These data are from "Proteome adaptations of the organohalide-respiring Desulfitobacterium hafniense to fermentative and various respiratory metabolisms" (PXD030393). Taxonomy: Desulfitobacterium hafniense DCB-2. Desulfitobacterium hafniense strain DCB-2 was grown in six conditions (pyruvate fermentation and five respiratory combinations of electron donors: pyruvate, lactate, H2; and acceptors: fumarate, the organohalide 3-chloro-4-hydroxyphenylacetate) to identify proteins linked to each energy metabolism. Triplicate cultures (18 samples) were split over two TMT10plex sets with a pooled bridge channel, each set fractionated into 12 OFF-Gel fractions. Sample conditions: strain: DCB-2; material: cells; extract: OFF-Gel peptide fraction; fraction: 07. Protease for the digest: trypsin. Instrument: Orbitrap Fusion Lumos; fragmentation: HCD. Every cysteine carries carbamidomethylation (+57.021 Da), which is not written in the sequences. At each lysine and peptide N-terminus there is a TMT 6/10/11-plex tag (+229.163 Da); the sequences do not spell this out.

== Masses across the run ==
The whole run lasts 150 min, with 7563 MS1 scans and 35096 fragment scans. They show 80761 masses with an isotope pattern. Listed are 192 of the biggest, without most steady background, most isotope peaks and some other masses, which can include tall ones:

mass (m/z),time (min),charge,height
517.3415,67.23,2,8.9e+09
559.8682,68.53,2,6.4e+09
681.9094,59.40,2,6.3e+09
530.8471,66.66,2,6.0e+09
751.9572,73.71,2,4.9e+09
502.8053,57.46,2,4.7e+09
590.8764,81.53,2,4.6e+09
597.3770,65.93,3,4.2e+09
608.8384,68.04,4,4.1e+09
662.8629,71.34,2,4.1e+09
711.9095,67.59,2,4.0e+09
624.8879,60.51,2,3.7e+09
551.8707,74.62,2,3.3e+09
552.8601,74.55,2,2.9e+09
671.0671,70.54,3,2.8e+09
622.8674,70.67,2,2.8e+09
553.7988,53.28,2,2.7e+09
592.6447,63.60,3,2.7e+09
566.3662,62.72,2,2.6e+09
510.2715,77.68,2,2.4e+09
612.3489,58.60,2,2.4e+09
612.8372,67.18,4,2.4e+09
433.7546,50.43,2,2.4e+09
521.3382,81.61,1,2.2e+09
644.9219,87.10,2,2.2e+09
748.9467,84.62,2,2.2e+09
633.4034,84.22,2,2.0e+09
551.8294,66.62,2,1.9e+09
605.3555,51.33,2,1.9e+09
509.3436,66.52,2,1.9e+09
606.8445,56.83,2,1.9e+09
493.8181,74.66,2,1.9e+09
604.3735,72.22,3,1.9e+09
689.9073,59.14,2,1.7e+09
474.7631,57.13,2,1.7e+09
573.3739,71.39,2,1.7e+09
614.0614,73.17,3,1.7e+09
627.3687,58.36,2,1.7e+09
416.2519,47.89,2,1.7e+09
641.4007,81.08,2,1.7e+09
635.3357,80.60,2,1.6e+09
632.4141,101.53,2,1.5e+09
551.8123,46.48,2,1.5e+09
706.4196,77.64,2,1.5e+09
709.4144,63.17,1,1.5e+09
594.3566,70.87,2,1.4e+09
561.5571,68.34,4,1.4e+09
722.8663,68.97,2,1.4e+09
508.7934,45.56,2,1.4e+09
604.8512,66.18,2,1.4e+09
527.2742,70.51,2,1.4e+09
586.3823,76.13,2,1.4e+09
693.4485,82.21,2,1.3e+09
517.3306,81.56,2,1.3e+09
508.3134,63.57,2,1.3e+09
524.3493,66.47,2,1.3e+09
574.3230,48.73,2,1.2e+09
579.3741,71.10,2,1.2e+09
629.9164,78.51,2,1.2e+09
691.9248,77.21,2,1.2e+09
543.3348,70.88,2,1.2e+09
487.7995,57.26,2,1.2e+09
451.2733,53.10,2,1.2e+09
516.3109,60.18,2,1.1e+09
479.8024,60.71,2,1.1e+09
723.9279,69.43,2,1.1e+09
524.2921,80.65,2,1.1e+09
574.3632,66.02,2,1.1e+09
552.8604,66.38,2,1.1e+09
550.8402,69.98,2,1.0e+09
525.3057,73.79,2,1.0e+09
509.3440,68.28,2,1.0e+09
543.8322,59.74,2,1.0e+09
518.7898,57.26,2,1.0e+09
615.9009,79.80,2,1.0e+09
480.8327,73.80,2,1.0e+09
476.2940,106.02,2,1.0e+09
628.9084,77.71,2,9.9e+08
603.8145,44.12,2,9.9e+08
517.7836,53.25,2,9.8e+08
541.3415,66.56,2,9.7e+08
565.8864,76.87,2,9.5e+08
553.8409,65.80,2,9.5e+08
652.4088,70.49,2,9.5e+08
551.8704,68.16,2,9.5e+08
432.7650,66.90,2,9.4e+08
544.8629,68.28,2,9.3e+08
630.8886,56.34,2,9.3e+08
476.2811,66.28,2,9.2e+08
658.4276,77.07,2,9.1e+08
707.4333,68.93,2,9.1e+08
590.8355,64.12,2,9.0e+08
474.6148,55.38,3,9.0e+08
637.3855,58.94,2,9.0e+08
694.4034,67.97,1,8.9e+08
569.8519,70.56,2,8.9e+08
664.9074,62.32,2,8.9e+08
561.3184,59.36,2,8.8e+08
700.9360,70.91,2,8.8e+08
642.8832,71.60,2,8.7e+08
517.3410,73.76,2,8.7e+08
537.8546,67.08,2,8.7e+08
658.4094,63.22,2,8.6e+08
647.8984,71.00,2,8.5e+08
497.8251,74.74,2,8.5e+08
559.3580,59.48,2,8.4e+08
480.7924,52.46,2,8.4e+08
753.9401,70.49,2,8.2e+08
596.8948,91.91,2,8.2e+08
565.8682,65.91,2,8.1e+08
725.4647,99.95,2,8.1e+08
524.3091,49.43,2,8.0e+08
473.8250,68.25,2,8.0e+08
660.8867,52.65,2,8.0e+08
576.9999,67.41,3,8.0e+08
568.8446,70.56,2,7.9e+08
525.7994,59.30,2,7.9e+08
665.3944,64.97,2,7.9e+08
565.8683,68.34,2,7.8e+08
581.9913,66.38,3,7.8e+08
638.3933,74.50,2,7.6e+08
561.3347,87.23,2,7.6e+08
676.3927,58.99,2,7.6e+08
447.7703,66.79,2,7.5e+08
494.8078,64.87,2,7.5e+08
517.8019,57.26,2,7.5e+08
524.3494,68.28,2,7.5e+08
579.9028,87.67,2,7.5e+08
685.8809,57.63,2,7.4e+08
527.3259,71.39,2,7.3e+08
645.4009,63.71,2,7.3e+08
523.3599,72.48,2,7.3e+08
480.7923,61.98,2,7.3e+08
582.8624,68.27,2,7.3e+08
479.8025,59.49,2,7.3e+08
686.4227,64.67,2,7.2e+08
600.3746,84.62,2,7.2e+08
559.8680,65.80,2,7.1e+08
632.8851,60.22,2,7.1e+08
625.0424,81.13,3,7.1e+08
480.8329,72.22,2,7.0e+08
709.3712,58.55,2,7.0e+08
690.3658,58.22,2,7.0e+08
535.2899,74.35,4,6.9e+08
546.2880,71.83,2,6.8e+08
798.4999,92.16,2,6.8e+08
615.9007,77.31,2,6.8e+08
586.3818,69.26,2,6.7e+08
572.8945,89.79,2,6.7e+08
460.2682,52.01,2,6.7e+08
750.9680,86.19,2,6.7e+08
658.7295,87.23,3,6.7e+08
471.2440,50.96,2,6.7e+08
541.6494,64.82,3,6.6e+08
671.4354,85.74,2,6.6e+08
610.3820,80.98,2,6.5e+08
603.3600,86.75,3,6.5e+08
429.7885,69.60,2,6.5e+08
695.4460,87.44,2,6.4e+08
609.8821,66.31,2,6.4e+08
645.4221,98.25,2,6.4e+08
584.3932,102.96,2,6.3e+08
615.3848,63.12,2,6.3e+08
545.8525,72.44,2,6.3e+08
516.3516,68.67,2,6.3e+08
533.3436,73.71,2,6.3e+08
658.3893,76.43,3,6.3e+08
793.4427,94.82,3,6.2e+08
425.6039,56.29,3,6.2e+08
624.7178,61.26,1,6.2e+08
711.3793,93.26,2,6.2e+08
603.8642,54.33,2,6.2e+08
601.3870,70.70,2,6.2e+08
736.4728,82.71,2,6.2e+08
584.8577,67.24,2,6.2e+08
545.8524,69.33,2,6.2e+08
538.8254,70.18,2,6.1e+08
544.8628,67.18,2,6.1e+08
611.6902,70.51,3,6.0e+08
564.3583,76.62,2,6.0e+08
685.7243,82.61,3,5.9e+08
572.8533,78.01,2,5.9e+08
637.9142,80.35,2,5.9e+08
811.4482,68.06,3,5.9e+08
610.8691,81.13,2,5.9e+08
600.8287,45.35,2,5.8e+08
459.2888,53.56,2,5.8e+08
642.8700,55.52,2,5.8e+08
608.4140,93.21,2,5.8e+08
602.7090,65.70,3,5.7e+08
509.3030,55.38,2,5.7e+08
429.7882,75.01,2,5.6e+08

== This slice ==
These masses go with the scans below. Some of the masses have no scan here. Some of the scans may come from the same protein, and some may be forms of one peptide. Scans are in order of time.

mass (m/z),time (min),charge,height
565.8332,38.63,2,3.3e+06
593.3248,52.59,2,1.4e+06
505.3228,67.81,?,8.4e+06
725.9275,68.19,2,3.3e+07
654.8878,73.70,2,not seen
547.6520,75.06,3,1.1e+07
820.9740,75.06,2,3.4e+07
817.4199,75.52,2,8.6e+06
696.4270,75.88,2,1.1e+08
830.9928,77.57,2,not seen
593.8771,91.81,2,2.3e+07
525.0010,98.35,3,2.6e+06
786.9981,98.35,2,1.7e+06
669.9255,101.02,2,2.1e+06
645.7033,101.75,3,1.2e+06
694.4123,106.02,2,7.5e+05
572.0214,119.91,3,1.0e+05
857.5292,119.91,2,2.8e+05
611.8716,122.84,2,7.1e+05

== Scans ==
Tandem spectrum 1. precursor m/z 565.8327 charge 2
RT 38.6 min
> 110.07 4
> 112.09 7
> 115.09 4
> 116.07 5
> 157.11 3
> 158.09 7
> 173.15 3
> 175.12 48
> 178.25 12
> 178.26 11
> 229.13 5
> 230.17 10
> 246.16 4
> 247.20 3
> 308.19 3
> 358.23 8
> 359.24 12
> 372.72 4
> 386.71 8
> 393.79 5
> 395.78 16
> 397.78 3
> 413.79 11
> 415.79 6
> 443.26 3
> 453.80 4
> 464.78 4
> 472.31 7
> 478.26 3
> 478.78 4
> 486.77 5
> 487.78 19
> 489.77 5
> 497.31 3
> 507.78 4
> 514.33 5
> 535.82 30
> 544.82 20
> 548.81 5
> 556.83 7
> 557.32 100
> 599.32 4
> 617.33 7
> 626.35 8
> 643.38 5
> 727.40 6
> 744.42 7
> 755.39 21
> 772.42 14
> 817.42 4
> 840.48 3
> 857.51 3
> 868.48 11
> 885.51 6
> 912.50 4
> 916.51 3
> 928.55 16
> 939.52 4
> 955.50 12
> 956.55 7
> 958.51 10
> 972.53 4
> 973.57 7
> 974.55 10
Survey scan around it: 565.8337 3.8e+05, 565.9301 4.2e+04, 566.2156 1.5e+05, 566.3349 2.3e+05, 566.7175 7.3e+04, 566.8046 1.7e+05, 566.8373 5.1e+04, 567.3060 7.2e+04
Candidates, best first: {"QREELAR": 0.99}
Fragment ions:
> 110.07 4 unassigned
> 112.09 7 immonium R-NH3
> 115.09 4 unassigned
> 116.07 5 unassigned
> 157.11 3 y1-H2O
> 158.09 7 y1-NH3
> 173.15 3 unassigned
> 175.12 48 y1
> 178.25 12 unassigned
> 178.26 11 unassigned
> 229.13 5 y2-NH3
> 230.17 10 cleaved tag
> 246.16 4 y2
> 247.20 3 unassigned
> 308.19 3 unassigned
> 358.23 8 b1
> 359.24 12 y3
> 372.72 4 unassigned
> 386.71 8 b4(2+)
> 393.79 5 unassigned
> 395.78 16 unassigned
> 397.78 3 unassigned
> 413.79 11 unassigned
> 415.79 6 unassigned
> 443.26 3 b5(2+)
> 453.80 4 unassigned
> 464.78 4 unassigned
> 472.31 7 unassigned
> 478.26 3 unassigned
> 478.78 4 b6(2+)
> 486.77 5 unassigned
> 487.78 19 unassigned
> 489.77 5 unassigned
> 497.31 3 b2-NH3
> 507.78 4 unassigned
> 514.33 5 b2
> 535.82 30 unassigned
> 544.82 20 unassigned
> 548.81 5 unassigned
> 556.83 7 p-H2O(2+)
> 557.32 100 p-NH3(2+)
> 599.32 4 y5-H2O
> 617.33 7 y5
> 626.35 8 b3-NH3
> 643.38 5 b3
> 727.40 6 unassigned
> 744.42 7 a4
> 755.39 21 b4-NH3
> 772.42 14 b4
> 817.42 4 unassigned
> 840.48 3 unassigned
> 857.51 3 a5
> 868.48 11 b5-NH3
> 885.51 6 b5
> 912.50 4 unassigned
> 916.51 3 unassigned
> 928.55 16 a6
> 939.52 4 b6-NH3
> 955.50 12 unassigned
> 956.55 7 b6
> 958.51 10 unassigned
> 972.53 4 unassigned
> 973.57 7 unassigned
> 974.55 10 unassigned

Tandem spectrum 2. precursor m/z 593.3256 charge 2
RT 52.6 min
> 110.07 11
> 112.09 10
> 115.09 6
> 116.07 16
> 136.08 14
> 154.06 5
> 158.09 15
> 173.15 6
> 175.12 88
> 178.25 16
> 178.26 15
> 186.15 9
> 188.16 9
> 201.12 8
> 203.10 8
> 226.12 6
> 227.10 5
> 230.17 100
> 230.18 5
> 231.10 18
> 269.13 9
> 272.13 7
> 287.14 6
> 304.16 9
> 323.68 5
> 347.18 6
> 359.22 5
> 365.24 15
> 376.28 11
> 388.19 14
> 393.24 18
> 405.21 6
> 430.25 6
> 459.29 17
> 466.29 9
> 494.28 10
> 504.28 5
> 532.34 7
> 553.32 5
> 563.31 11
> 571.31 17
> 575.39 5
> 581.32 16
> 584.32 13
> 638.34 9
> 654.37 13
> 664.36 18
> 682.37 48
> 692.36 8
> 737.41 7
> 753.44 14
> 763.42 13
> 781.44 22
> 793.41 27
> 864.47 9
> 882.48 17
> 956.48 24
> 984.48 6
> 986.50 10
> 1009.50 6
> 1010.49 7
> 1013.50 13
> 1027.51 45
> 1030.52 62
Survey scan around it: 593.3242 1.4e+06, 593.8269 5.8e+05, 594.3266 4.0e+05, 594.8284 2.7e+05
Candidates, best first: {"YTSTVTER": 0.99}
Fragment ions:
> 110.07 11 unassigned
> 112.09 10 immonium R-NH3
> 115.09 6 unassigned
> 116.07 16 unassigned
> 136.08 14 immonium Y
> 154.06 5 unassigned
> 158.09 15 y1-NH3
> 173.15 6 unassigned
> 175.12 88 y1
> 178.25 16 unassigned
> 178.26 15 unassigned
> 186.15 9 unassigned
> 188.16 9 unassigned
> 201.12 8 internal TV
> 203.10 8 internal TE-CO
> 226.12 6 unassigned
> 227.10 5 unassigned
> 230.17 100 cleaved tag
> 230.18 5 unassigned
> 231.10 18 internal TE
> 269.13 9 unassigned
> 272.13 7 unassigned
> 287.14 6 y2-NH3
> 304.16 9 y2
> 323.68 5 unassigned
> 347.18 6 unassigned
> 359.22 5 unassigned
> 365.24 15 a1
> 376.28 11 unassigned
> 388.19 14 y3-NH3
> 393.24 18 b1
> 405.21 6 y3
> 430.25 6 unassigned
> 459.29 17 unassigned
> 466.29 9 a2
> 494.28 10 b2
> 504.28 5 y4
> 532.34 7 unassigned
> 553.32 5 a3
> 563.31 11 b3-H2O
> 571.31 17 unassigned
> 575.39 5 unassigned
> 581.32 16 b3
> 584.32 13 p-H2O(2+)
> 638.34 9 unassigned
> 654.37 13 a4
> 664.36 18 b4-H2O
> 682.37 48 b4
> 692.36 8 y6
> 737.41 7 unassigned
> 753.44 14 a5
> 763.42 13 b5-H2O
> 781.44 22 b5
> 793.41 27 y7
> 864.47 9 b6-H2O
> 882.48 17 b6
> 956.48 24 unassigned
> 984.48 6 unassigned
> 986.50 10 unassigned
> 1009.50 6 unassigned
> 1010.49 7 unassigned
> 1013.50 13 unassigned
> 1027.51 45 unassigned
> 1030.52 62 unassigned

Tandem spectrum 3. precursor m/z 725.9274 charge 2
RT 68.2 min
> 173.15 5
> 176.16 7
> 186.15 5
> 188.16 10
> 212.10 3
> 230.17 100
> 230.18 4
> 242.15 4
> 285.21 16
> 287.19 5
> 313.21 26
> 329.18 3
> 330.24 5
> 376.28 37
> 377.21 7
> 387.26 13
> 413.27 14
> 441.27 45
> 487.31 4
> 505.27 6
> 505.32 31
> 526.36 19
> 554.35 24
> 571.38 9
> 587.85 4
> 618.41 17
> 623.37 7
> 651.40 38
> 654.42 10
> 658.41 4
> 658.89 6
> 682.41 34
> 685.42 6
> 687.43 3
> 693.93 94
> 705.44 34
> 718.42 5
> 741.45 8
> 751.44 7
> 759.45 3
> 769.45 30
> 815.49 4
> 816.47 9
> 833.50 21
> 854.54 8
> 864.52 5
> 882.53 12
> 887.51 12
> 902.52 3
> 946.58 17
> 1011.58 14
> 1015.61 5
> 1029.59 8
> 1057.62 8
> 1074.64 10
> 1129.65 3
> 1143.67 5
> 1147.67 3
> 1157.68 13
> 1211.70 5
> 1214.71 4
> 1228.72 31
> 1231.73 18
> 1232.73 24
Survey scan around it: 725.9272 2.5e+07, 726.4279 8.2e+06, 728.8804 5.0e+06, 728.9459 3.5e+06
Candidates, best first: {"M[Oxidation]QLQSIEK": 0.99}
Fragment ions:
> 173.15 5 unassigned
> 176.16 7 unassigned
> 186.15 5 unassigned
> 188.16 10 unassigned
> 212.10 3 unassigned
> 230.17 100 cleaved tag
> 230.18 4 unassigned
> 242.15 4 unassigned
> 285.21 16 unassigned
> 287.19 5 unassigned
> 313.21 26 unassigned
> 329.18 3 internal LQS
> 330.24 5 unassigned
> 376.28 37 y1
> 377.21 7 b1
> 387.26 13 unassigned
> 413.27 14 unassigned
> 441.27 45 b2-CH4SO
> 487.31 4 y2-H2O
> 505.27 6 b2
> 505.32 31 y2
> 526.36 19 unassigned
> 554.35 24 b3-CH4SO
> 571.38 9 unassigned
> 587.85 4 unassigned
> 618.41 17 y3
> 623.37 7 unassigned
> 651.40 38 unassigned
> 654.42 10 unassigned
> 658.41 4 unassigned
> 658.89 6 unassigned
> 682.41 34 b4-CH4SO
> 685.42 6 unassigned
> 687.43 3 y4-H2O
> 693.93 94 p-CH4SO(2+)
> 705.44 34 y4
> 718.42 5 unassigned
> 741.45 8 unassigned
> 751.44 7 unassigned
> 759.45 3 unassigned
> 769.45 30 b5-CH4SO
> 815.49 4 y5-H2O
> 816.47 9 y5-NH3
> 833.50 21 y5
> 854.54 8 unassigned
> 864.52 5 unassigned
> 882.53 12 b6-CH4SO
> 887.51 12 unassigned
> 902.52 3 unassigned
> 946.58 17 y6
> 1011.58 14 b7-CH4SO
> 1015.61 5 unassigned
> 1029.59 8 unassigned
> 1057.62 8 y7-NH3
> 1074.64 10 y7
> 1129.65 3 unassigned
> 1143.67 5 unassigned
> 1147.67 3 unassigned
> 1157.68 13 unassigned
> 1211.70 5 unassigned
> 1214.71 4 unassigned
> 1228.72 31 unassigned
> 1231.73 18 unassigned
> 1232.73 24 unassigned

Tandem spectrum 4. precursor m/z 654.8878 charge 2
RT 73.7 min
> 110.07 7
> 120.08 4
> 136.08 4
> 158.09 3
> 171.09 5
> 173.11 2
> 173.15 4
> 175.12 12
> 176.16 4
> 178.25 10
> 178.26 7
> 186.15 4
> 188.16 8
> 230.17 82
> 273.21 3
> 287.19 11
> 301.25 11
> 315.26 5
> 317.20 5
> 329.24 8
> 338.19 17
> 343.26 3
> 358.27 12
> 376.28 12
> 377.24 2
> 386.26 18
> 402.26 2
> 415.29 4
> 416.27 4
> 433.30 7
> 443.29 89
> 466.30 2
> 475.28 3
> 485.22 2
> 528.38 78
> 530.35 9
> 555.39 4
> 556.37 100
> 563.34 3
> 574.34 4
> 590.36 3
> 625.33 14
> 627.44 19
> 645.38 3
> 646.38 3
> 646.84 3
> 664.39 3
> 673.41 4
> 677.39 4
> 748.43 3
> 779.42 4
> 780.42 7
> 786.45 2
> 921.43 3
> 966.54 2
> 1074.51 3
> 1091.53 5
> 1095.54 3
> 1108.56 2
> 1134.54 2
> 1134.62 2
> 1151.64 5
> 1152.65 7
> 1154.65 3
Candidates, best first: {"VSTFDPGK": 0.90}
Fragment ions:
> 110.07 7 unassigned
> 120.08 4 immonium F
> 136.08 4 unassigned
> 158.09 3 unassigned
> 171.09 5 unassigned
> 173.11 2 unassigned
> 173.15 4 unassigned
> 175.12 12 unassigned
> 176.16 4 unassigned
> 178.25 10 unassigned
> 178.26 7 unassigned
> 186.15 4 unassigned
> 188.16 8 unassigned
> 230.17 82 cleaved tag
> 273.21 3 unassigned
> 287.19 11 unassigned
> 301.25 11 a1
> 315.26 5 unassigned
> 317.20 5 unassigned
> 329.24 8 b1
> 338.19 17 unassigned
> 343.26 3 unassigned
> 358.27 12 y1-H2O
> 376.28 12 y1
> 377.24 2 unassigned
> 386.26 18 unassigned
> 402.26 2 unassigned
> 415.29 4 y2-H2O
> 416.27 4 b2
> 433.30 7 y2
> 443.29 89 unassigned
> 466.30 2 unassigned
> 475.28 3 unassigned
> 485.22 2 unassigned
> 528.38 78 unassigned
> 530.35 9 y3
> 555.39 4 unassigned
> 556.37 100 unassigned
> 563.34 3 unassigned
> 574.34 4 unassigned
> 590.36 3 unassigned
> 625.33 14 unassigned
> 627.44 19 unassigned
> 645.38 3 y4
> 646.38 3 b4-H2O
> 646.84 3 unassigned
> 664.39 3 b4
> 673.41 4 unassigned
> 677.39 4 unassigned
> 748.43 3 unassigned
> 779.42 4 b5
> 780.42 7 unassigned
> 786.45 2 unassigned
> 921.43 3 unassigned
> 966.54 2 unassigned
> 1074.51 3 unassigned
> 1091.53 5 unassigned
> 1095.54 3 unassigned
> 1108.56 2 unassigned
> 1134.54 2 unassigned
> 1134.62 2 unassigned
> 1151.64 5 unassigned
> 1152.65 7 unassigned
> 1154.65 3 unassigned

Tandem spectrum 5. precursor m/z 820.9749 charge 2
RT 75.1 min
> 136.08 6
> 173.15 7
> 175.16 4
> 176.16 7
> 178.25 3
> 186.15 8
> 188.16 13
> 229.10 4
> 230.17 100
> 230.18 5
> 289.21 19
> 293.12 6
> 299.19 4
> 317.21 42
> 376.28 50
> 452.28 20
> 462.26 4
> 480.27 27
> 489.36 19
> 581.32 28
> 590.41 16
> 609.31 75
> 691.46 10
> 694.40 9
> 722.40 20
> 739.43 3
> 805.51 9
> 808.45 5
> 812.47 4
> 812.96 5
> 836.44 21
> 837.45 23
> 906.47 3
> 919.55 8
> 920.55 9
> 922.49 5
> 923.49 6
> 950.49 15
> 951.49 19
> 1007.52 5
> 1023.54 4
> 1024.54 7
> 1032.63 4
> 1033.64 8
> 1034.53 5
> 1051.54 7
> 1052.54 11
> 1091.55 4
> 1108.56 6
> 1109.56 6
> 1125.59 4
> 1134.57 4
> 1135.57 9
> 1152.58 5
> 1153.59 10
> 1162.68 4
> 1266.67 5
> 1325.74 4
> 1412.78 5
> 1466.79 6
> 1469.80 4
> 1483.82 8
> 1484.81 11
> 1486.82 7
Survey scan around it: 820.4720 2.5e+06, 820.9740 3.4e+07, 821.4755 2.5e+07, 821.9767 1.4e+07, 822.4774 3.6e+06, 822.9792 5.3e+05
Candidates, best first: {"SYELNNTTIK": 0.99}
Fragment ions:
> 136.08 6 immonium Y
> 173.15 7 unassigned
> 175.16 4 unassigned
> 176.16 7 unassigned
> 178.25 3 unassigned
> 186.15 8 unassigned
> 188.16 13 unassigned
> 229.10 4 internal NN
> 230.17 100 cleaved tag
> 230.18 5 unassigned
> 289.21 19 a1
> 293.12 6 internal YE
> 299.19 4 unassigned
> 317.21 42 b1
> 376.28 50 y1
> 452.28 20 a2
> 462.26 4 b2-H2O
> 480.27 27 b2
> 489.36 19 y2
> 581.32 28 a3
> 590.41 16 y3
> 609.31 75 b3
> 691.46 10 y4
> 694.40 9 a4
> 722.40 20 b4
> 739.43 3 unassigned
> 805.51 9 y5
> 808.45 5 a5
> 812.47 4 unassigned
> 812.96 5 unassigned
> 836.44 21 b5
> 837.45 23 b5 M+1
> 906.47 3 unassigned
> 919.55 8 y6
> 920.55 9 unassigned
> 922.49 5 a6
> 923.49 6 a6 M+1
> 950.49 15 b6
> 951.49 19 unassigned
> 1007.52 5 unassigned
> 1023.54 4 a7
> 1024.54 7 unassigned
> 1032.63 4 y7
> 1033.64 8 unassigned
> 1034.53 5 unassigned
> 1051.54 7 b7
> 1052.54 11 unassigned
> 1091.55 4 unassigned
> 1108.56 6 unassigned
> 1109.56 6 unassigned
> 1125.59 4 unassigned
> 1134.57 4 b8-H2O
> 1135.57 9 unassigned
> 1152.58 5 b8
> 1153.59 10 unassigned
> 1162.68 4 unassigned
> 1266.67 5 unassigned
> 1325.74 4 unassigned
> 1412.78 5 unassigned
> 1466.79 6 unassigned
> 1469.80 4 unassigned
> 1483.82 8 unassigned
> 1484.81 11 unassigned
> 1486.82 7 unassigned

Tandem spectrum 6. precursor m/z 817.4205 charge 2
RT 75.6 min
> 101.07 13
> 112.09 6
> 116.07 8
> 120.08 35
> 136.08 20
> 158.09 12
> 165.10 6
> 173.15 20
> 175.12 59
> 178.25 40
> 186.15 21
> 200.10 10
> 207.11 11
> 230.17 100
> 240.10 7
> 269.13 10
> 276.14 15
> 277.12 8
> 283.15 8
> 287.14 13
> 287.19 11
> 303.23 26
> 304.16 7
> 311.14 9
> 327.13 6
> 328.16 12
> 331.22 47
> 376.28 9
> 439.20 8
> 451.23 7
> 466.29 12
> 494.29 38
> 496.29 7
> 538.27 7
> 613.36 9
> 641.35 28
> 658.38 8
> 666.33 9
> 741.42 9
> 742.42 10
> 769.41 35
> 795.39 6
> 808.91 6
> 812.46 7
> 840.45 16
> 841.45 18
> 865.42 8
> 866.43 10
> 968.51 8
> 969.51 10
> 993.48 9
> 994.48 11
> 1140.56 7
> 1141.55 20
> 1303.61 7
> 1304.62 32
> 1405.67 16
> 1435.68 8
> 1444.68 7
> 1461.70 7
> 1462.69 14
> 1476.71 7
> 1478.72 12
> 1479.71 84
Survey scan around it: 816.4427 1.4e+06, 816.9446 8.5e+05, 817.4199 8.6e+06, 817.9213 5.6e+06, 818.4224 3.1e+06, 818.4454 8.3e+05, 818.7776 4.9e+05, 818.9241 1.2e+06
Candidates, best first: {"TYFQAQQSFER": 0.99}
Fragment ions:
> 101.07 13 immonium Q
> 112.09 6 immonium R-NH3
> 116.07 8 unassigned
> 120.08 35 immonium F
> 136.08 20 immonium Y
> 158.09 12 y1-NH3
> 165.10 6 unassigned
> 173.15 20 unassigned
> 175.12 59 y1
> 178.25 40 unassigned
> 186.15 21 unassigned
> 200.10 10 unassigned
> 207.11 11 unassigned
> 230.17 100 cleaved tag
> 240.10 7 unassigned
> 269.13 10 unassigned
> 276.14 15 unassigned
> 277.12 8 unassigned
> 283.15 8 unassigned
> 287.14 13 y2-NH3
> 287.19 11 unassigned
> 303.23 26 a1
> 304.16 7 y2
> 311.14 9 unassigned
> 327.13 6 unassigned
> 328.16 12 internal QAQ
> 331.22 47 b1
> 376.28 9 unassigned
> 439.20 8 internal YFQ
> 451.23 7 y3
> 466.29 12 a2
> 494.29 38 b2
> 496.29 7 unassigned
> 538.27 7 y4
> 613.36 9 a3
> 641.35 28 b3
> 658.38 8 unassigned
> 666.33 9 y5
> 741.42 9 a4
> 742.42 10 unassigned
> 769.41 35 b4
> 795.39 6 unassigned
> 808.91 6 p-NH3(2+)
> 812.46 7 a5
> 840.45 16 b5
> 841.45 18 unassigned
> 865.42 8 y7
> 866.43 10 unassigned
> 968.51 8 b6
> 969.51 10 unassigned
> 993.48 9 y8
> 994.48 11 unassigned
> 1140.56 7 y9
> 1141.55 20 unassigned
> 1303.61 7 y10
> 1304.62 32 unassigned
> 1405.67 16 unassigned
> 1435.68 8 unassigned
> 1444.68 7 unassigned
> 1461.70 7 unassigned
> 1462.69 14 unassigned
> 1476.71 7 unassigned
> 1478.72 12 unassigned
> 1479.71 84 unassigned

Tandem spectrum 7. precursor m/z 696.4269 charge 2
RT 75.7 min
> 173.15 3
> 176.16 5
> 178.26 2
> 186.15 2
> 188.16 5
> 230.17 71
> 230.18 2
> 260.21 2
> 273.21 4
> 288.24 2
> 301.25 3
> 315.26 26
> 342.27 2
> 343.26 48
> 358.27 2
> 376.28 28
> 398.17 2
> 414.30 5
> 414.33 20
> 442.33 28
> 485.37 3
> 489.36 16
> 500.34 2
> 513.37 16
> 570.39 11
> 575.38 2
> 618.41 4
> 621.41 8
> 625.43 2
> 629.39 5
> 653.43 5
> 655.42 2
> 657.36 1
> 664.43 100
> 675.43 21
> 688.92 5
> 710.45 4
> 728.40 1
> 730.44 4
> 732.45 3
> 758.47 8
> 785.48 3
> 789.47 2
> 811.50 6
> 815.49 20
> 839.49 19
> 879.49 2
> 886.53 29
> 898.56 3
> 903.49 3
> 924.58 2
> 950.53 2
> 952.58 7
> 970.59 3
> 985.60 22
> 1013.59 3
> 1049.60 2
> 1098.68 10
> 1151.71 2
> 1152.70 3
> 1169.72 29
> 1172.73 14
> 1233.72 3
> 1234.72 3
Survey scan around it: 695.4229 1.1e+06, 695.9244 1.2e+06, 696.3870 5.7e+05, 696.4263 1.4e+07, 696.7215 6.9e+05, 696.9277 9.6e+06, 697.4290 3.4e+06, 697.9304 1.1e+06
Candidates, best first: {"LVAGM[Oxidation]GEIK": 0.99}
Fragment ions:
> 173.15 3 unassigned
> 176.16 5 unassigned
> 178.26 2 unassigned
> 186.15 2 unassigned
> 188.16 5 unassigned
> 230.17 71 cleaved tag
> 230.18 2 unassigned
> 260.21 2 unassigned
> 273.21 4 unassigned
> 288.24 2 unassigned
> 301.25 3 unassigned
> 315.26 26 a1
> 342.27 2 unassigned
> 343.26 48 b1
> 358.27 2 y1-H2O
> 376.28 28 y1
> 398.17 2 unassigned
> 414.30 5 unassigned
> 414.33 20 a2
> 442.33 28 b2
> 485.37 3 a3
> 489.36 16 y2
> 500.34 2 unassigned
> 513.37 16 b3
> 570.39 11 b4
> 575.38 2 unassigned
> 618.41 4 y3
> 621.41 8 unassigned
> 625.43 2 unassigned
> 629.39 5 unassigned
> 653.43 5 b5-CH4SO
> 655.42 2 unassigned
> 657.36 1 unassigned
> 664.43 100 p-CH4SO(2+)
> 675.43 21 y4
> 688.92 5 unassigned
> 710.45 4 b6-CH4SO
> 728.40 1 unassigned
> 730.44 4 unassigned
> 732.45 3 unassigned
> 758.47 8 y5-CH4SO
> 785.48 3 unassigned
> 789.47 2 unassigned
> 811.50 6 unassigned
> 815.49 20 y6-CH4SO
> 839.49 19 b7-CH4SO
> 879.49 2 y6
> 886.53 29 y7-CH4SO
> 898.56 3 unassigned
> 903.49 3 b7
> 924.58 2 unassigned
> 950.53 2 y7
> 952.58 7 b8-CH4SO
> 970.59 3 unassigned
> 985.60 22 y8-CH4SO
> 1013.59 3 unassigned
> 1049.60 2 y8
> 1098.68 10 unassigned
> 1151.71 2 unassigned
> 1152.70 3 unassigned
> 1169.72 29 unassigned
> 1172.73 14 unassigned
> 1233.72 3 unassigned
> 1234.72 3 unassigned

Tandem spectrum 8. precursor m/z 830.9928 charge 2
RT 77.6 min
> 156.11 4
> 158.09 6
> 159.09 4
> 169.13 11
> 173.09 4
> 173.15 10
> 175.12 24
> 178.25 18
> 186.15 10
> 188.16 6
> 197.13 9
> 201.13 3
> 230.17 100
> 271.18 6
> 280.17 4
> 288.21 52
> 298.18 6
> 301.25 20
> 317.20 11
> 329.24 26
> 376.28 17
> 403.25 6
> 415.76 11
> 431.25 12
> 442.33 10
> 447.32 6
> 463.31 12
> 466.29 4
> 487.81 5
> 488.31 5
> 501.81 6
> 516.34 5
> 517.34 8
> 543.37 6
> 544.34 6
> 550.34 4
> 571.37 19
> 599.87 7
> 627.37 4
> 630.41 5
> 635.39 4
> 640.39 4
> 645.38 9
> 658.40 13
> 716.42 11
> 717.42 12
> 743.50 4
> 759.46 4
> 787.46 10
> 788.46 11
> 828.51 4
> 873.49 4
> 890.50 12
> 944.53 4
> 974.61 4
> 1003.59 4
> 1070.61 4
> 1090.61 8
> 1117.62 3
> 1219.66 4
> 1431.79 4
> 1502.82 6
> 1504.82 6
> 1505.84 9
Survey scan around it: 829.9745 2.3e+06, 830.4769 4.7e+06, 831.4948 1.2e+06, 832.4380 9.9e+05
Candidates, best first: {"VLESIGGGQQSK": 0.99}
Fragment ions:
> 156.11 4 unassigned
> 158.09 6 unassigned
> 159.09 4 unassigned
> 169.13 11 unassigned
> 173.09 4 unassigned
> 173.15 10 unassigned
> 175.12 24 unassigned
> 178.25 18 unassigned
> 186.15 10 unassigned
> 188.16 6 unassigned
> 197.13 9 unassigned
> 201.13 3 unassigned
> 230.17 100 cleaved tag
> 271.18 6 unassigned
> 280.17 4 unassigned
> 288.21 52 unassigned
> 298.18 6 unassigned
> 301.25 20 a1
> 317.20 11 unassigned
> 329.24 26 b1
> 376.28 17 y1
> 403.25 6 unassigned
> 415.76 11 unassigned
> 431.25 12 unassigned
> 442.33 10 b2
> 447.32 6 unassigned
> 463.31 12 y2
> 466.29 4 unassigned
> 487.81 5 unassigned
> 488.31 5 unassigned
> 501.81 6 unassigned
> 516.34 5 unassigned
> 517.34 8 unassigned
> 543.37 6 a3
> 544.34 6 unassigned
> 550.34 4 unassigned
> 571.37 19 b3
> 599.87 7 unassigned
> 627.37 4 unassigned
> 630.41 5 a4
> 635.39 4 unassigned
> 640.39 4 b4-H2O
> 645.38 9 unassigned
> 658.40 13 b4
> 716.42 11 unassigned
> 717.42 12 unassigned
> 743.50 4 unassigned
> 759.46 4 unassigned
> 787.46 10 unassigned
> 788.46 11 unassigned
> 828.51 4 b6
> 873.49 4 unassigned
> 890.50 12 y7
> 944.53 4 unassigned
> 974.61 4 unassigned
> 1003.59 4 y8
> 1070.61 4 b9
> 1090.61 8 y9
> 1117.62 3 unassigned
> 1219.66 4 y10
> 1431.79 4 unassigned
> 1502.82 6 unassigned
> 1504.82 6 unassigned
> 1505.84 9 unassigned

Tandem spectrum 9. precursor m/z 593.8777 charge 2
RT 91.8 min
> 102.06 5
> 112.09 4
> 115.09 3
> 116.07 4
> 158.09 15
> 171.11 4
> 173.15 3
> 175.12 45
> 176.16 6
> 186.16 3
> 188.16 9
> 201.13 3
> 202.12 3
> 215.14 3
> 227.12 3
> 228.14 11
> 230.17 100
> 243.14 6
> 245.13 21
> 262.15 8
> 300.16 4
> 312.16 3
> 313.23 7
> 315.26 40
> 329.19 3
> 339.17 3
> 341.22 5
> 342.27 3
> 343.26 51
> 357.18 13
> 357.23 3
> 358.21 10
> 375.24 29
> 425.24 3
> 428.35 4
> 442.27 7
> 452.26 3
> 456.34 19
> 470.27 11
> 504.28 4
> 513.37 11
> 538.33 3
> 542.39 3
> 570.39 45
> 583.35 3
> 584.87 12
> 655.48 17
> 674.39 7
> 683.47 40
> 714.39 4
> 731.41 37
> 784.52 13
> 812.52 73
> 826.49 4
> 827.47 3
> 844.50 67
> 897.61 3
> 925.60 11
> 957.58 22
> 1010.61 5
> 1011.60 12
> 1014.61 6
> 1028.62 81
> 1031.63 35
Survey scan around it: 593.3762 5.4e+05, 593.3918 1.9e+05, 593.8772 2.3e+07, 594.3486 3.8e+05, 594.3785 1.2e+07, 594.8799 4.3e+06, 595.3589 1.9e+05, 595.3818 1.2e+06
Candidates, best first: {"IIGGLELSR": 0.99}
Fragment ions:
> 102.06 5 immonium E
> 112.09 4 immonium R-NH3
> 115.09 3 unassigned
> 116.07 4 unassigned
> 158.09 15 y1-NH3
> 171.11 4 internal IG
> 173.15 3 unassigned
> 175.12 45 y1
> 176.16 6 unassigned
> 186.16 3 unassigned
> 188.16 9 unassigned
> 201.13 3 internal LS
> 202.12 3 unassigned
> 215.14 3 internal LE-CO
> 227.12 3 unassigned
> 228.14 11 internal IGG
> 230.17 100 cleaved tag
> 243.14 6 internal LE
> 245.13 21 y2-NH3
> 262.15 8 y2
> 300.16 4 internal GLE
> 312.16 3 unassigned
> 313.23 7 unassigned
> 315.26 40 a1
> 329.19 3 y6-NH3(2+)
> 339.17 3 unassigned
> 341.22 5 internal IGGL
> 342.27 3 unassigned
> 343.26 51 b1
> 357.18 13 internal GGLE
> 357.23 3 y3-H2O
> 358.21 10 y3-NH3
> 375.24 29 y3
> 425.24 3 unassigned
> 428.35 4 a2
> 442.27 7 unassigned
> 452.26 3 unassigned
> 456.34 19 b2
> 470.27 11 unassigned
> 504.28 4 y4
> 513.37 11 b3
> 538.33 3 unassigned
> 542.39 3 a4
> 570.39 45 b4
> 583.35 3 unassigned
> 584.87 12 p-H2O(2+)
> 655.48 17 a5
> 674.39 7 y6
> 683.47 40 b5
> 714.39 4 y7-NH3
> 731.41 37 y7
> 784.52 13 a6
> 812.52 73 b6
> 826.49 4 y8-H2O
> 827.47 3 y8-NH3
> 844.50 67 y8
> 897.61 3 a7
> 925.60 11 b7
> 957.58 22 unassigned
> 1010.61 5 unassigned
> 1011.60 12 unassigned
> 1014.61 6 unassigned
> 1028.62 81 unassigned
> 1031.63 35 unassigned

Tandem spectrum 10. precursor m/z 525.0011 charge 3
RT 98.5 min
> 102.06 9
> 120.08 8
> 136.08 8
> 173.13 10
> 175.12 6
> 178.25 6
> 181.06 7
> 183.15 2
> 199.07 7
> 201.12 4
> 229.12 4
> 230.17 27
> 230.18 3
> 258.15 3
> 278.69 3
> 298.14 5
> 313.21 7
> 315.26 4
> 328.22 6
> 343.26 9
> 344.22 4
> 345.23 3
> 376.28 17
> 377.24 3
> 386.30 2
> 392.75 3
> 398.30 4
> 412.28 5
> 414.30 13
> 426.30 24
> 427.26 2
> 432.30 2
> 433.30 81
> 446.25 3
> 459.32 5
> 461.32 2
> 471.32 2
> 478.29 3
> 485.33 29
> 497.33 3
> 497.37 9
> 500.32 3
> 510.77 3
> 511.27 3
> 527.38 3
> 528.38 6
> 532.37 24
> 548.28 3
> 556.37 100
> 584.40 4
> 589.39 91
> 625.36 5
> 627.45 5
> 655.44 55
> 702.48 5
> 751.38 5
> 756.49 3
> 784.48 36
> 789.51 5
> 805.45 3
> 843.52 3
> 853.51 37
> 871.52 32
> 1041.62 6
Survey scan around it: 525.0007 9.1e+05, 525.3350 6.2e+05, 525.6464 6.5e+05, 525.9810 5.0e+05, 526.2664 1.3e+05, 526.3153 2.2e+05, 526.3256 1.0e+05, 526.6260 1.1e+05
Candidates, best first: {"LAAAVESIGVGK": 0.99}
Fragment ions:
> 102.06 9 immonium E
> 120.08 8 unassigned
> 136.08 8 unassigned
> 173.13 10 internal SI-CO
> 175.12 6 unassigned
> 178.25 6 unassigned
> 181.06 7 unassigned
> 183.15 2 unassigned
> 199.07 7 unassigned
> 201.12 4 internal SI
> 229.12 4 internal VE
> 230.17 27 cleaved tag
> 230.18 3 unassigned
> 258.15 3 internal SIG
> 278.69 3 unassigned
> 298.14 5 unassigned
> 313.21 7 unassigned
> 315.26 4 a1
> 328.22 6 unassigned
> 343.26 9 b1
> 344.22 4 unassigned
> 345.23 3 unassigned
> 376.28 17 y1
> 377.24 3 unassigned
> 386.30 2 a2
> 392.75 3 unassigned
> 398.30 4 unassigned
> 412.28 5 unassigned
> 414.30 13 b2
> 426.30 24 unassigned
> 427.26 2 unassigned
> 432.30 2 unassigned
> 433.30 81 y2
> 446.25 3 unassigned
> 459.32 5 unassigned
> 461.32 2 unassigned
> 471.32 2 unassigned
> 478.29 3 unassigned
> 485.33 29 b3
> 497.33 3 unassigned
> 497.37 9 unassigned
> 500.32 3 unassigned
> 510.77 3 unassigned
> 511.27 3 unassigned
> 527.38 3 unassigned
> 528.38 6 a4
> 532.37 24 y3
> 548.28 3 unassigned
> 556.37 100 b4
> 584.40 4 unassigned
> 589.39 91 y4
> 625.36 5 unassigned
> 627.45 5 a5
> 655.44 55 b5
> 702.48 5 y5
> 751.38 5 unassigned
> 756.49 3 a6
> 784.48 36 b6
> 789.51 5 y6
> 805.45 3 unassigned
> 843.52 3 a7
> 853.51 37 b7-H2O
> 871.52 32 b7
> 1041.62 6 b9

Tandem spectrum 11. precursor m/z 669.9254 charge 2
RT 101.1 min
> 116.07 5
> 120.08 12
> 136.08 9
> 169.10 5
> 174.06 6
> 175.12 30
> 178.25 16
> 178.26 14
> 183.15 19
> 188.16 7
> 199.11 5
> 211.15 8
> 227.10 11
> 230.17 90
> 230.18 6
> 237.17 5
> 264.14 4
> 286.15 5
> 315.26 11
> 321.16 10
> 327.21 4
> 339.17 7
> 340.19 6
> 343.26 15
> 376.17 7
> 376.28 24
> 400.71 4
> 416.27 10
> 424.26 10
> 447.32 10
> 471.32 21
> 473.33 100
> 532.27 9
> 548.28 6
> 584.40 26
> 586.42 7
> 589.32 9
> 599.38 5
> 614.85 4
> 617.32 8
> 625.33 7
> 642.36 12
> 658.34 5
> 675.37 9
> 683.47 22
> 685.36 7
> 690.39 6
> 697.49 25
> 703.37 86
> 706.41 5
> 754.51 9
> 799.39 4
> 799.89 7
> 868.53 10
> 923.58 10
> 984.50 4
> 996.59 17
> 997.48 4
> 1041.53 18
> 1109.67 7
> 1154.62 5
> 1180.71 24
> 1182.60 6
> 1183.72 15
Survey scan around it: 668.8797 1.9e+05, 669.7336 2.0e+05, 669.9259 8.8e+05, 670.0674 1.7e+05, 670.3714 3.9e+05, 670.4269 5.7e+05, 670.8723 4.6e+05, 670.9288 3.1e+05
Candidates, best first: {"LQLLPELQR": 0.99}
Fragment ions:
> 116.07 5 unassigned
> 120.08 12 unassigned
> 136.08 9 unassigned
> 169.10 5 unassigned
> 174.06 6 unassigned
> 175.12 30 y1
> 178.25 16 unassigned
> 178.26 14 unassigned
> 183.15 19 unassigned
> 188.16 7 unassigned
> 199.11 5 unassigned
> 211.15 8 unassigned
> 227.10 11 unassigned
> 230.17 90 cleaved tag
> 230.18 6 unassigned
> 237.17 5 unassigned
> 264.14 4 unassigned
> 286.15 5 y2-NH3
> 315.26 11 a1
> 321.16 10 unassigned
> 327.21 4 unassigned
> 339.17 7 unassigned
> 340.19 6 internal LPE
> 343.26 15 b1
> 376.17 7 unassigned
> 376.28 24 unassigned
> 400.71 4 unassigned
> 416.27 10 y3
> 424.26 10 unassigned
> 447.32 10 unassigned
> 471.32 21 b2
> 473.33 100 unassigned
> 532.27 9 unassigned
> 548.28 6 unassigned
> 584.40 26 b3
> 586.42 7 unassigned
> 589.32 9 unassigned
> 599.38 5 unassigned
> 614.85 4 unassigned
> 617.32 8 unassigned
> 625.33 7 y5-NH3
> 642.36 12 y5
> 658.34 5 unassigned
> 675.37 9 unassigned
> 683.47 22 unassigned
> 685.36 7 unassigned
> 690.39 6 unassigned
> 697.49 25 b4
> 703.37 86 unassigned
> 706.41 5 unassigned
> 754.51 9 unassigned
> 799.39 4 unassigned
> 799.89 7 unassigned
> 868.53 10 y7
> 923.58 10 b6
> 984.50 4 unassigned
> 996.59 17 y8
> 997.48 4 unassigned
> 1041.53 18 unassigned
> 1109.67 7 unassigned
> 1154.62 5 unassigned
> 1180.71 24 unassigned
> 1182.60 6 unassigned
> 1183.72 15 unassigned

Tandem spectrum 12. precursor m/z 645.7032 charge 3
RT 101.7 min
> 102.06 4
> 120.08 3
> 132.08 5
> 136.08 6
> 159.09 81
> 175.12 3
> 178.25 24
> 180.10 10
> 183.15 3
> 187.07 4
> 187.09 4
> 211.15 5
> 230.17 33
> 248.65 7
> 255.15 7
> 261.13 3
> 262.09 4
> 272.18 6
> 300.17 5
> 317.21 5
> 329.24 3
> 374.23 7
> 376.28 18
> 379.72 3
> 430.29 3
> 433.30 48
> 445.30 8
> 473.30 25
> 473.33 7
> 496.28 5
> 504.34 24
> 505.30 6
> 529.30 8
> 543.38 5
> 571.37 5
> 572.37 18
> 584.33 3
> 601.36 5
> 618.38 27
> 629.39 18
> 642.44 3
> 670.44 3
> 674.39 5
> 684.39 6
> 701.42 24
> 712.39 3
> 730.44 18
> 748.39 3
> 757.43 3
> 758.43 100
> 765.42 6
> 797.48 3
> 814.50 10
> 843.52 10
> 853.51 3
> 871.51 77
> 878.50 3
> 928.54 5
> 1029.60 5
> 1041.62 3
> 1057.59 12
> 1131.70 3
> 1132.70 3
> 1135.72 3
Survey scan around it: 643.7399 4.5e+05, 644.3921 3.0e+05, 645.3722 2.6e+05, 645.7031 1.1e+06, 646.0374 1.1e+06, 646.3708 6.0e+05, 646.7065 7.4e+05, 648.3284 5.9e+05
Candidates, best first: {"SGVVGELWLM[Oxidation]NAGK": 0.99}
Fragment ions:
> 102.06 4 immonium E
> 120.08 3 unassigned
> 132.08 5 unassigned
> 136.08 6 unassigned
> 159.09 81 immonium W
> 175.12 3 unassigned
> 178.25 24 unassigned
> 180.10 10 unassigned
> 183.15 3 unassigned
> 187.07 4 internal GE
> 187.09 4 unassigned
> 211.15 5 unassigned
> 230.17 33 cleaved tag
> 248.65 7 unassigned
> 255.15 7 unassigned
> 261.13 3 internal LM[Oxidation]
> 262.09 4 internal M[Oxidation]N
> 272.18 6 internal LW-CO
> 300.17 5 internal LW
> 317.21 5 b1
> 329.24 3 unassigned
> 374.23 7 b2
> 376.28 18 y1
> 379.72 3 unassigned
> 430.29 3 unassigned
> 433.30 48 y2
> 445.30 8 a3
> 473.30 25 b3
> 473.33 7 unassigned
> 496.28 5 unassigned
> 504.34 24 y3
> 505.30 6 unassigned
> 529.30 8 unassigned
> 543.38 5 unassigned
> 571.37 5 unassigned
> 572.37 18 b4
> 584.33 3 unassigned
> 601.36 5 y4-NH3
> 618.38 27 y4
> 629.39 18 b5
> 642.44 3 unassigned
> 670.44 3 unassigned
> 674.39 5 unassigned
> 684.39 6 unassigned
> 701.42 24 y5-CH4SO
> 712.39 3 unassigned
> 730.44 18 a6
> 748.39 3 y5-NH3
> 757.43 3 unassigned
> 758.43 100 b6
> 765.42 6 y5
> 797.48 3 unassigned
> 814.50 10 y6-CH4SO
> 843.52 10 a7
> 853.51 3 b7-H2O
> 871.51 77 b7
> 878.50 3 y6
> 928.54 5 unassigned
> 1029.60 5 a8
> 1041.62 3 unassigned
> 1057.59 12 b8
> 1131.70 3 unassigned
> 1132.70 3 unassigned
> 1135.72 3 unassigned

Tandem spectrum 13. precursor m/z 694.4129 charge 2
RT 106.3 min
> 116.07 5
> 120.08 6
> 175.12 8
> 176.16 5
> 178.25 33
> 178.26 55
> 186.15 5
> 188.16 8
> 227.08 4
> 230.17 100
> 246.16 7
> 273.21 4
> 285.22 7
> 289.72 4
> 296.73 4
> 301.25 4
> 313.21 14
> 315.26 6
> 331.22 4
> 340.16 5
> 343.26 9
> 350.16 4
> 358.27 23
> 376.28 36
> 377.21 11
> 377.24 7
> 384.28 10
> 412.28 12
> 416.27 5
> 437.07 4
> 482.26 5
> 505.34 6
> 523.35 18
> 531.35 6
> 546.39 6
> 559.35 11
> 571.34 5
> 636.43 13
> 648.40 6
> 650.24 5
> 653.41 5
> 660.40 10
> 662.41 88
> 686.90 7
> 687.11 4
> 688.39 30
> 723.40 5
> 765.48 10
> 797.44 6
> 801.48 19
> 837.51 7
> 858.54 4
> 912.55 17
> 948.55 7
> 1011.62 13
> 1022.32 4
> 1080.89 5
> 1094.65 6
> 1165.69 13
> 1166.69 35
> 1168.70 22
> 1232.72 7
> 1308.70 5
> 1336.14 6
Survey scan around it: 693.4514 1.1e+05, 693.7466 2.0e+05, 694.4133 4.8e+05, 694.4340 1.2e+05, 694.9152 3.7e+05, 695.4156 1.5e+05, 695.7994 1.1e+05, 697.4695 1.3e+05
Candidates, best first: {"M[Oxidation]VFELFK": 0.90}
Fragment ions:
> 116.07 5 unassigned
> 120.08 6 immonium F
> 175.12 8 unassigned
> 176.16 5 unassigned
> 178.25 33 unassigned
> 178.26 55 unassigned
> 186.15 5 unassigned
> 188.16 8 unassigned
> 227.08 4 unassigned
> 230.17 100 cleaved tag
> 246.16 7 unassigned
> 273.21 4 unassigned
> 285.22 7 unassigned
> 289.72 4 unassigned
> 296.73 4 unassigned
> 301.25 4 unassigned
> 313.21 14 unassigned
> 315.26 6 unassigned
> 331.22 4 unassigned
> 340.16 5 unassigned
> 343.26 9 unassigned
> 350.16 4 unassigned
> 358.27 23 y1-H2O
> 376.28 36 y1
> 377.21 11 b1
> 377.24 7 unassigned
> 384.28 10 unassigned
> 412.28 12 b2-CH4SO
> 416.27 5 unassigned
> 437.07 4 unassigned
> 482.26 5 unassigned
> 505.34 6 y2-H2O
> 523.35 18 y2
> 531.35 6 unassigned
> 546.39 6 unassigned
> 559.35 11 b3-CH4SO
> 571.34 5 unassigned
> 636.43 13 y3
> 648.40 6 unassigned
> 650.24 5 unassigned
> 653.41 5 unassigned
> 660.40 10 unassigned
> 662.41 88 p-CH4SO(2+)
> 686.90 7 unassigned
> 687.11 4 unassigned
> 688.39 30 b4-CH4SO
> 723.40 5 unassigned
> 765.48 10 y4
> 797.44 6 unassigned
> 801.48 19 b5-CH4SO
> 837.51 7 unassigned
> 858.54 4 unassigned
> 912.55 17 y5
> 948.55 7 b6-CH4SO
> 1011.62 13 y6
> 1022.32 4 unassigned
> 1080.89 5 unassigned
> 1094.65 6 unassigned
> 1165.69 13 unassigned
> 1166.69 35 unassigned
> 1168.70 22 unassigned
> 1232.72 7 unassigned
> 1308.70 5 unassigned
> 1336.14 6 unassigned

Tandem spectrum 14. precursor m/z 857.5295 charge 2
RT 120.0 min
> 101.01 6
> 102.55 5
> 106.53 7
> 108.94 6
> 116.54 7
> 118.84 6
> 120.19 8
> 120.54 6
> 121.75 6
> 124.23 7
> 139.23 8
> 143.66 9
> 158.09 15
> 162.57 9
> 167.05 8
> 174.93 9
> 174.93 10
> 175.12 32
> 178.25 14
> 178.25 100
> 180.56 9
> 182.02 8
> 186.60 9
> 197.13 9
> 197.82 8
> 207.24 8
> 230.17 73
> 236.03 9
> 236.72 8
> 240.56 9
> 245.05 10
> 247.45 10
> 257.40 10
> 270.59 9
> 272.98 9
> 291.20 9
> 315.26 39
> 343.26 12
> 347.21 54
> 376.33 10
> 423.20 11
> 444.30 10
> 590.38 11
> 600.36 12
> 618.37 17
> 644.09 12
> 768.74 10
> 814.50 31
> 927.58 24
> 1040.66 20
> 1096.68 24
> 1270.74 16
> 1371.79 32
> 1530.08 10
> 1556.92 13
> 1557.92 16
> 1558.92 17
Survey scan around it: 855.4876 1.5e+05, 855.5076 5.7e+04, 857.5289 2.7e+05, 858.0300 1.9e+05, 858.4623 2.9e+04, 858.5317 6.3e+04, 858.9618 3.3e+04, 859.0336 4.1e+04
Candidates, best first: {"ITSSPVLLVLDATR": 0.99}
Fragment ions:
> 101.01 6 unassigned
> 102.55 5 unassigned
> 106.53 7 unassigned
> 108.94 6 unassigned
> 116.54 7 unassigned
> 118.84 6 unassigned
> 120.19 8 unassigned
> 120.54 6 unassigned
> 121.75 6 unassigned
> 124.23 7 unassigned
> 139.23 8 unassigned
> 143.66 9 unassigned
> 158.09 15 y1-NH3
> 162.57 9 unassigned
> 167.05 8 unassigned
> 174.93 9 unassigned
> 174.93 10 unassigned
> 175.12 32 y1
> 178.25 14 unassigned
> 178.25 100 unassigned
> 180.56 9 unassigned
> 182.02 8 unassigned
> 186.60 9 unassigned
> 197.13 9 unassigned
> 197.82 8 unassigned
> 207.24 8 unassigned
> 230.17 73 cleaved tag
> 236.03 9 unassigned
> 236.72 8 unassigned
> 240.56 9 unassigned
> 245.05 10 unassigned
> 247.45 10 unassigned
> 257.40 10 unassigned
> 270.59 9 unassigned
> 272.98 9 unassigned
> 291.20 9 unassigned
> 315.26 39 a1
> 343.26 12 b1
> 347.21 54 y3
> 376.33 10 unassigned
> 423.20 11 unassigned
> 444.30 10 b2
> 590.38 11 a4
> 600.36 12 b4-H2O
> 618.37 17 b4
> 644.09 12 unassigned
> 768.74 10 unassigned
> 814.50 31 b6
> 927.58 24 b7
> 1040.66 20 b8
> 1096.68 24 y10
> 1270.74 16 y12
> 1371.79 32 y13
> 1530.08 10 unassigned
> 1556.92 13 unassigned
> 1557.92 16 unassigned
> 1558.92 17 unassigned

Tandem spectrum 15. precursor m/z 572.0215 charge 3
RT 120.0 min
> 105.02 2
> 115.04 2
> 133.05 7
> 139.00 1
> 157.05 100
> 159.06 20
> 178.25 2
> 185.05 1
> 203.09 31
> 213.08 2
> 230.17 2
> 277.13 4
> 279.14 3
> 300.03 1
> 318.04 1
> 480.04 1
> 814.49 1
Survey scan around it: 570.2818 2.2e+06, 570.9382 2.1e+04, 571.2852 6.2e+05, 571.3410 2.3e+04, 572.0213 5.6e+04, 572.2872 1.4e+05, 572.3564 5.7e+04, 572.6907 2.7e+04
Candidates, best first: {"ITSSPVLLVLDATR": 0.60}
Fragment ions:
> 105.02 2 unassigned
> 115.04 2 unassigned
> 133.05 7 unassigned
> 139.00 1 unassigned
> 157.05 100 unassigned
> 159.06 20 unassigned
> 178.25 2 unassigned
> 185.05 1 unassigned
> 203.09 31 unassigned
> 213.08 2 unassigned
> 230.17 2 cleaved tag
> 277.13 4 unassigned
> 279.14 3 unassigned
> 300.03 1 unassigned
> 318.04 1 unassigned
> 480.04 1 unassigned
> 814.49 1 b6

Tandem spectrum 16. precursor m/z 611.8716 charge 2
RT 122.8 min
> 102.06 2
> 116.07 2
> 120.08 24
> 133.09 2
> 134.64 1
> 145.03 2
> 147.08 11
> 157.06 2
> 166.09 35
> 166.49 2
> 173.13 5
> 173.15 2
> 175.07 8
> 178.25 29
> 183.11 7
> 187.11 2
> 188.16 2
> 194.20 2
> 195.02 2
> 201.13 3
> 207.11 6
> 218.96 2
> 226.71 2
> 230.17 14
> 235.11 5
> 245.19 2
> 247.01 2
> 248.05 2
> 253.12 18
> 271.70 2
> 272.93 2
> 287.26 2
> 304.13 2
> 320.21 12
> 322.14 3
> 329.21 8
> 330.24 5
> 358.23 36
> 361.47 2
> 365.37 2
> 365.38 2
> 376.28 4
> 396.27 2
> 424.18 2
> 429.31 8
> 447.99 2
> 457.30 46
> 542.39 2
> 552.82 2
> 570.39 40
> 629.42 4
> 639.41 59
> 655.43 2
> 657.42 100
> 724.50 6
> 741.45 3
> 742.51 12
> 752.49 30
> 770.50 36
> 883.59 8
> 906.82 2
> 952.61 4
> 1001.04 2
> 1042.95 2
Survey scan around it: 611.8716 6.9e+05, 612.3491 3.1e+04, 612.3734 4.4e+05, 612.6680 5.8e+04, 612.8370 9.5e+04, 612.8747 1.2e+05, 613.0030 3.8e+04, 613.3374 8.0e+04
Candidates, best first: {"QVISIISSF": 0.99}
Fragment ions:
> 102.06 2 unassigned
> 116.07 2 unassigned
> 120.08 24 immonium F
> 133.09 2 unassigned
> 134.64 1 unassigned
> 145.03 2 unassigned
> 147.08 11 internal SS-CO
> 157.06 2 internal SS-H2O
> 166.09 35 y1
> 166.49 2 unassigned
> 173.13 5 internal IS-CO
> 173.15 2 unassigned
> 175.07 8 internal SS
> 178.25 29 unassigned
> 183.11 7 internal IS-H2O
> 187.11 2 unassigned
> 188.16 2 unassigned
> 194.20 2 unassigned
> 195.02 2 unassigned
> 201.13 3 internal IS
> 207.11 6 unassigned
> 218.96 2 unassigned
> 226.71 2 unassigned
> 230.17 14 cleaved tag
> 235.11 5 y2-H2O
> 245.19 2 unassigned
> 247.01 2 unassigned
> 248.05 2 unassigned
> 253.12 18 y2
> 271.70 2 unassigned
> 272.93 2 unassigned
> 287.26 2 unassigned
> 304.13 2 unassigned
> 320.21 12 unassigned
> 322.14 3 y3-H2O
> 329.21 8 unassigned
> 330.24 5 a1
> 358.23 36 b1
> 361.47 2 unassigned
> 365.37 2 unassigned
> 365.38 2 unassigned
> 376.28 4 unassigned
> 396.27 2 unassigned
> 424.18 2 unassigned
> 429.31 8 a2
> 447.99 2 unassigned
> 457.30 46 b2
> 542.39 2 a3
> 552.82 2 unassigned
> 570.39 40 b3
> 629.42 4 a4
> 639.41 59 b4-H2O
> 655.43 2 unassigned
> 657.42 100 b4
> 724.50 6 unassigned
> 741.45 3 unassigned
> 742.51 12 a5
> 752.49 30 b5-H2O
> 770.50 36 b5
> 883.59 8 b6
> 906.82 2 unassigned
> 952.61 4 b7-H2O
> 1001.04 2 unassigned
> 1042.95 2 unassigned

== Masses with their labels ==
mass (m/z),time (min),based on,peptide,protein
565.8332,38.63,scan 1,QREELAR,Diguanylate cyclase (B8G2F8)
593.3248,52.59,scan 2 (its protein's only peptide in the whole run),YTSTVTER,DUF4428 domain-containing protein (B8FU46) (rests on one peptide)
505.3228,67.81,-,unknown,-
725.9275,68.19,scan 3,M[Oxidation]QLQSIEK,Diguanylate cyclase (B8G2F8)
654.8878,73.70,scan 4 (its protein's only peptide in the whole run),VSTFDPGK,Polysulphide reductase NrfD (B8G0Q9) (rests on one peptide)
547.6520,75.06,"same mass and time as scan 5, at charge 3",SYELNNTTIK,Rhamnan synthesis F (B8FVR3)
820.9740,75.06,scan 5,SYELNNTTIK,Rhamnan synthesis F (B8FVR3)
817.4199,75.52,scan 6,TYFQAQQSFER,Uncharacterized protein (B8FVM3)
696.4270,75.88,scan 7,LVAGM[Oxidation]GEIK,gcvPA
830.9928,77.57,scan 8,VLESIGGGQQSK,Uncharacterized protein (B8FVM3)
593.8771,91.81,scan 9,IIGGLELSR,gcvPA
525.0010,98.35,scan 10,LAAAVESIGVGK,Adenylosuccinate lyase (B8G0I6)
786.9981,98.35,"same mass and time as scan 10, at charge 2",LAAAVESIGVGK,Adenylosuccinate lyase (B8G0I6)
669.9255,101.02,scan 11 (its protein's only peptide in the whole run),LQLLPELQR,tilS (rests on one peptide)
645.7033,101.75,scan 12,SGVVGELWLM[Oxidation]NAGK,Diguanylate cyclase (B8G2F8)
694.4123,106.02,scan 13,M[Oxidation]VFELFK,cbiA
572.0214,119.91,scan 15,ITSSPVLLVLDATR (uncertain),"cbiA, if the peptide is right"
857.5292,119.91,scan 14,ITSSPVLLVLDATR,cbiA
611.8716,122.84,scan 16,QVISIISSF,Diguanylate cyclase (B8G2F8)

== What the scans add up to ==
- Scans 1, 3, 12 and 16: 4 peptides of Diguanylate cyclase (Dhaf_3290, B8G2F8). These scans cover residues 1-8, 138-146, 271-284 and 310-316 of its 473 residues.
- Scans 6 and 8: 2 peptides of Uncharacterized protein (Dhaf_4420, B8FVM3). These scans cover residues 84-94 and 129-140 of its 169 residues.
- Scans 7 and 9: 2 peptides of Probable glycine dehydrogenase (decarboxylating) subunit 1 (gcvPA, B8FT31). These scans cover residues 405-413 and 438-446 of its 446 residues.
- Scans 13 and 14: 2 peptides of Cobyrinate a,c-diamide synthase (cbiA, B8G0R1). These scans cover residues 123-136 and 481-487 of its 489 residues. Scan 15 may belong here too.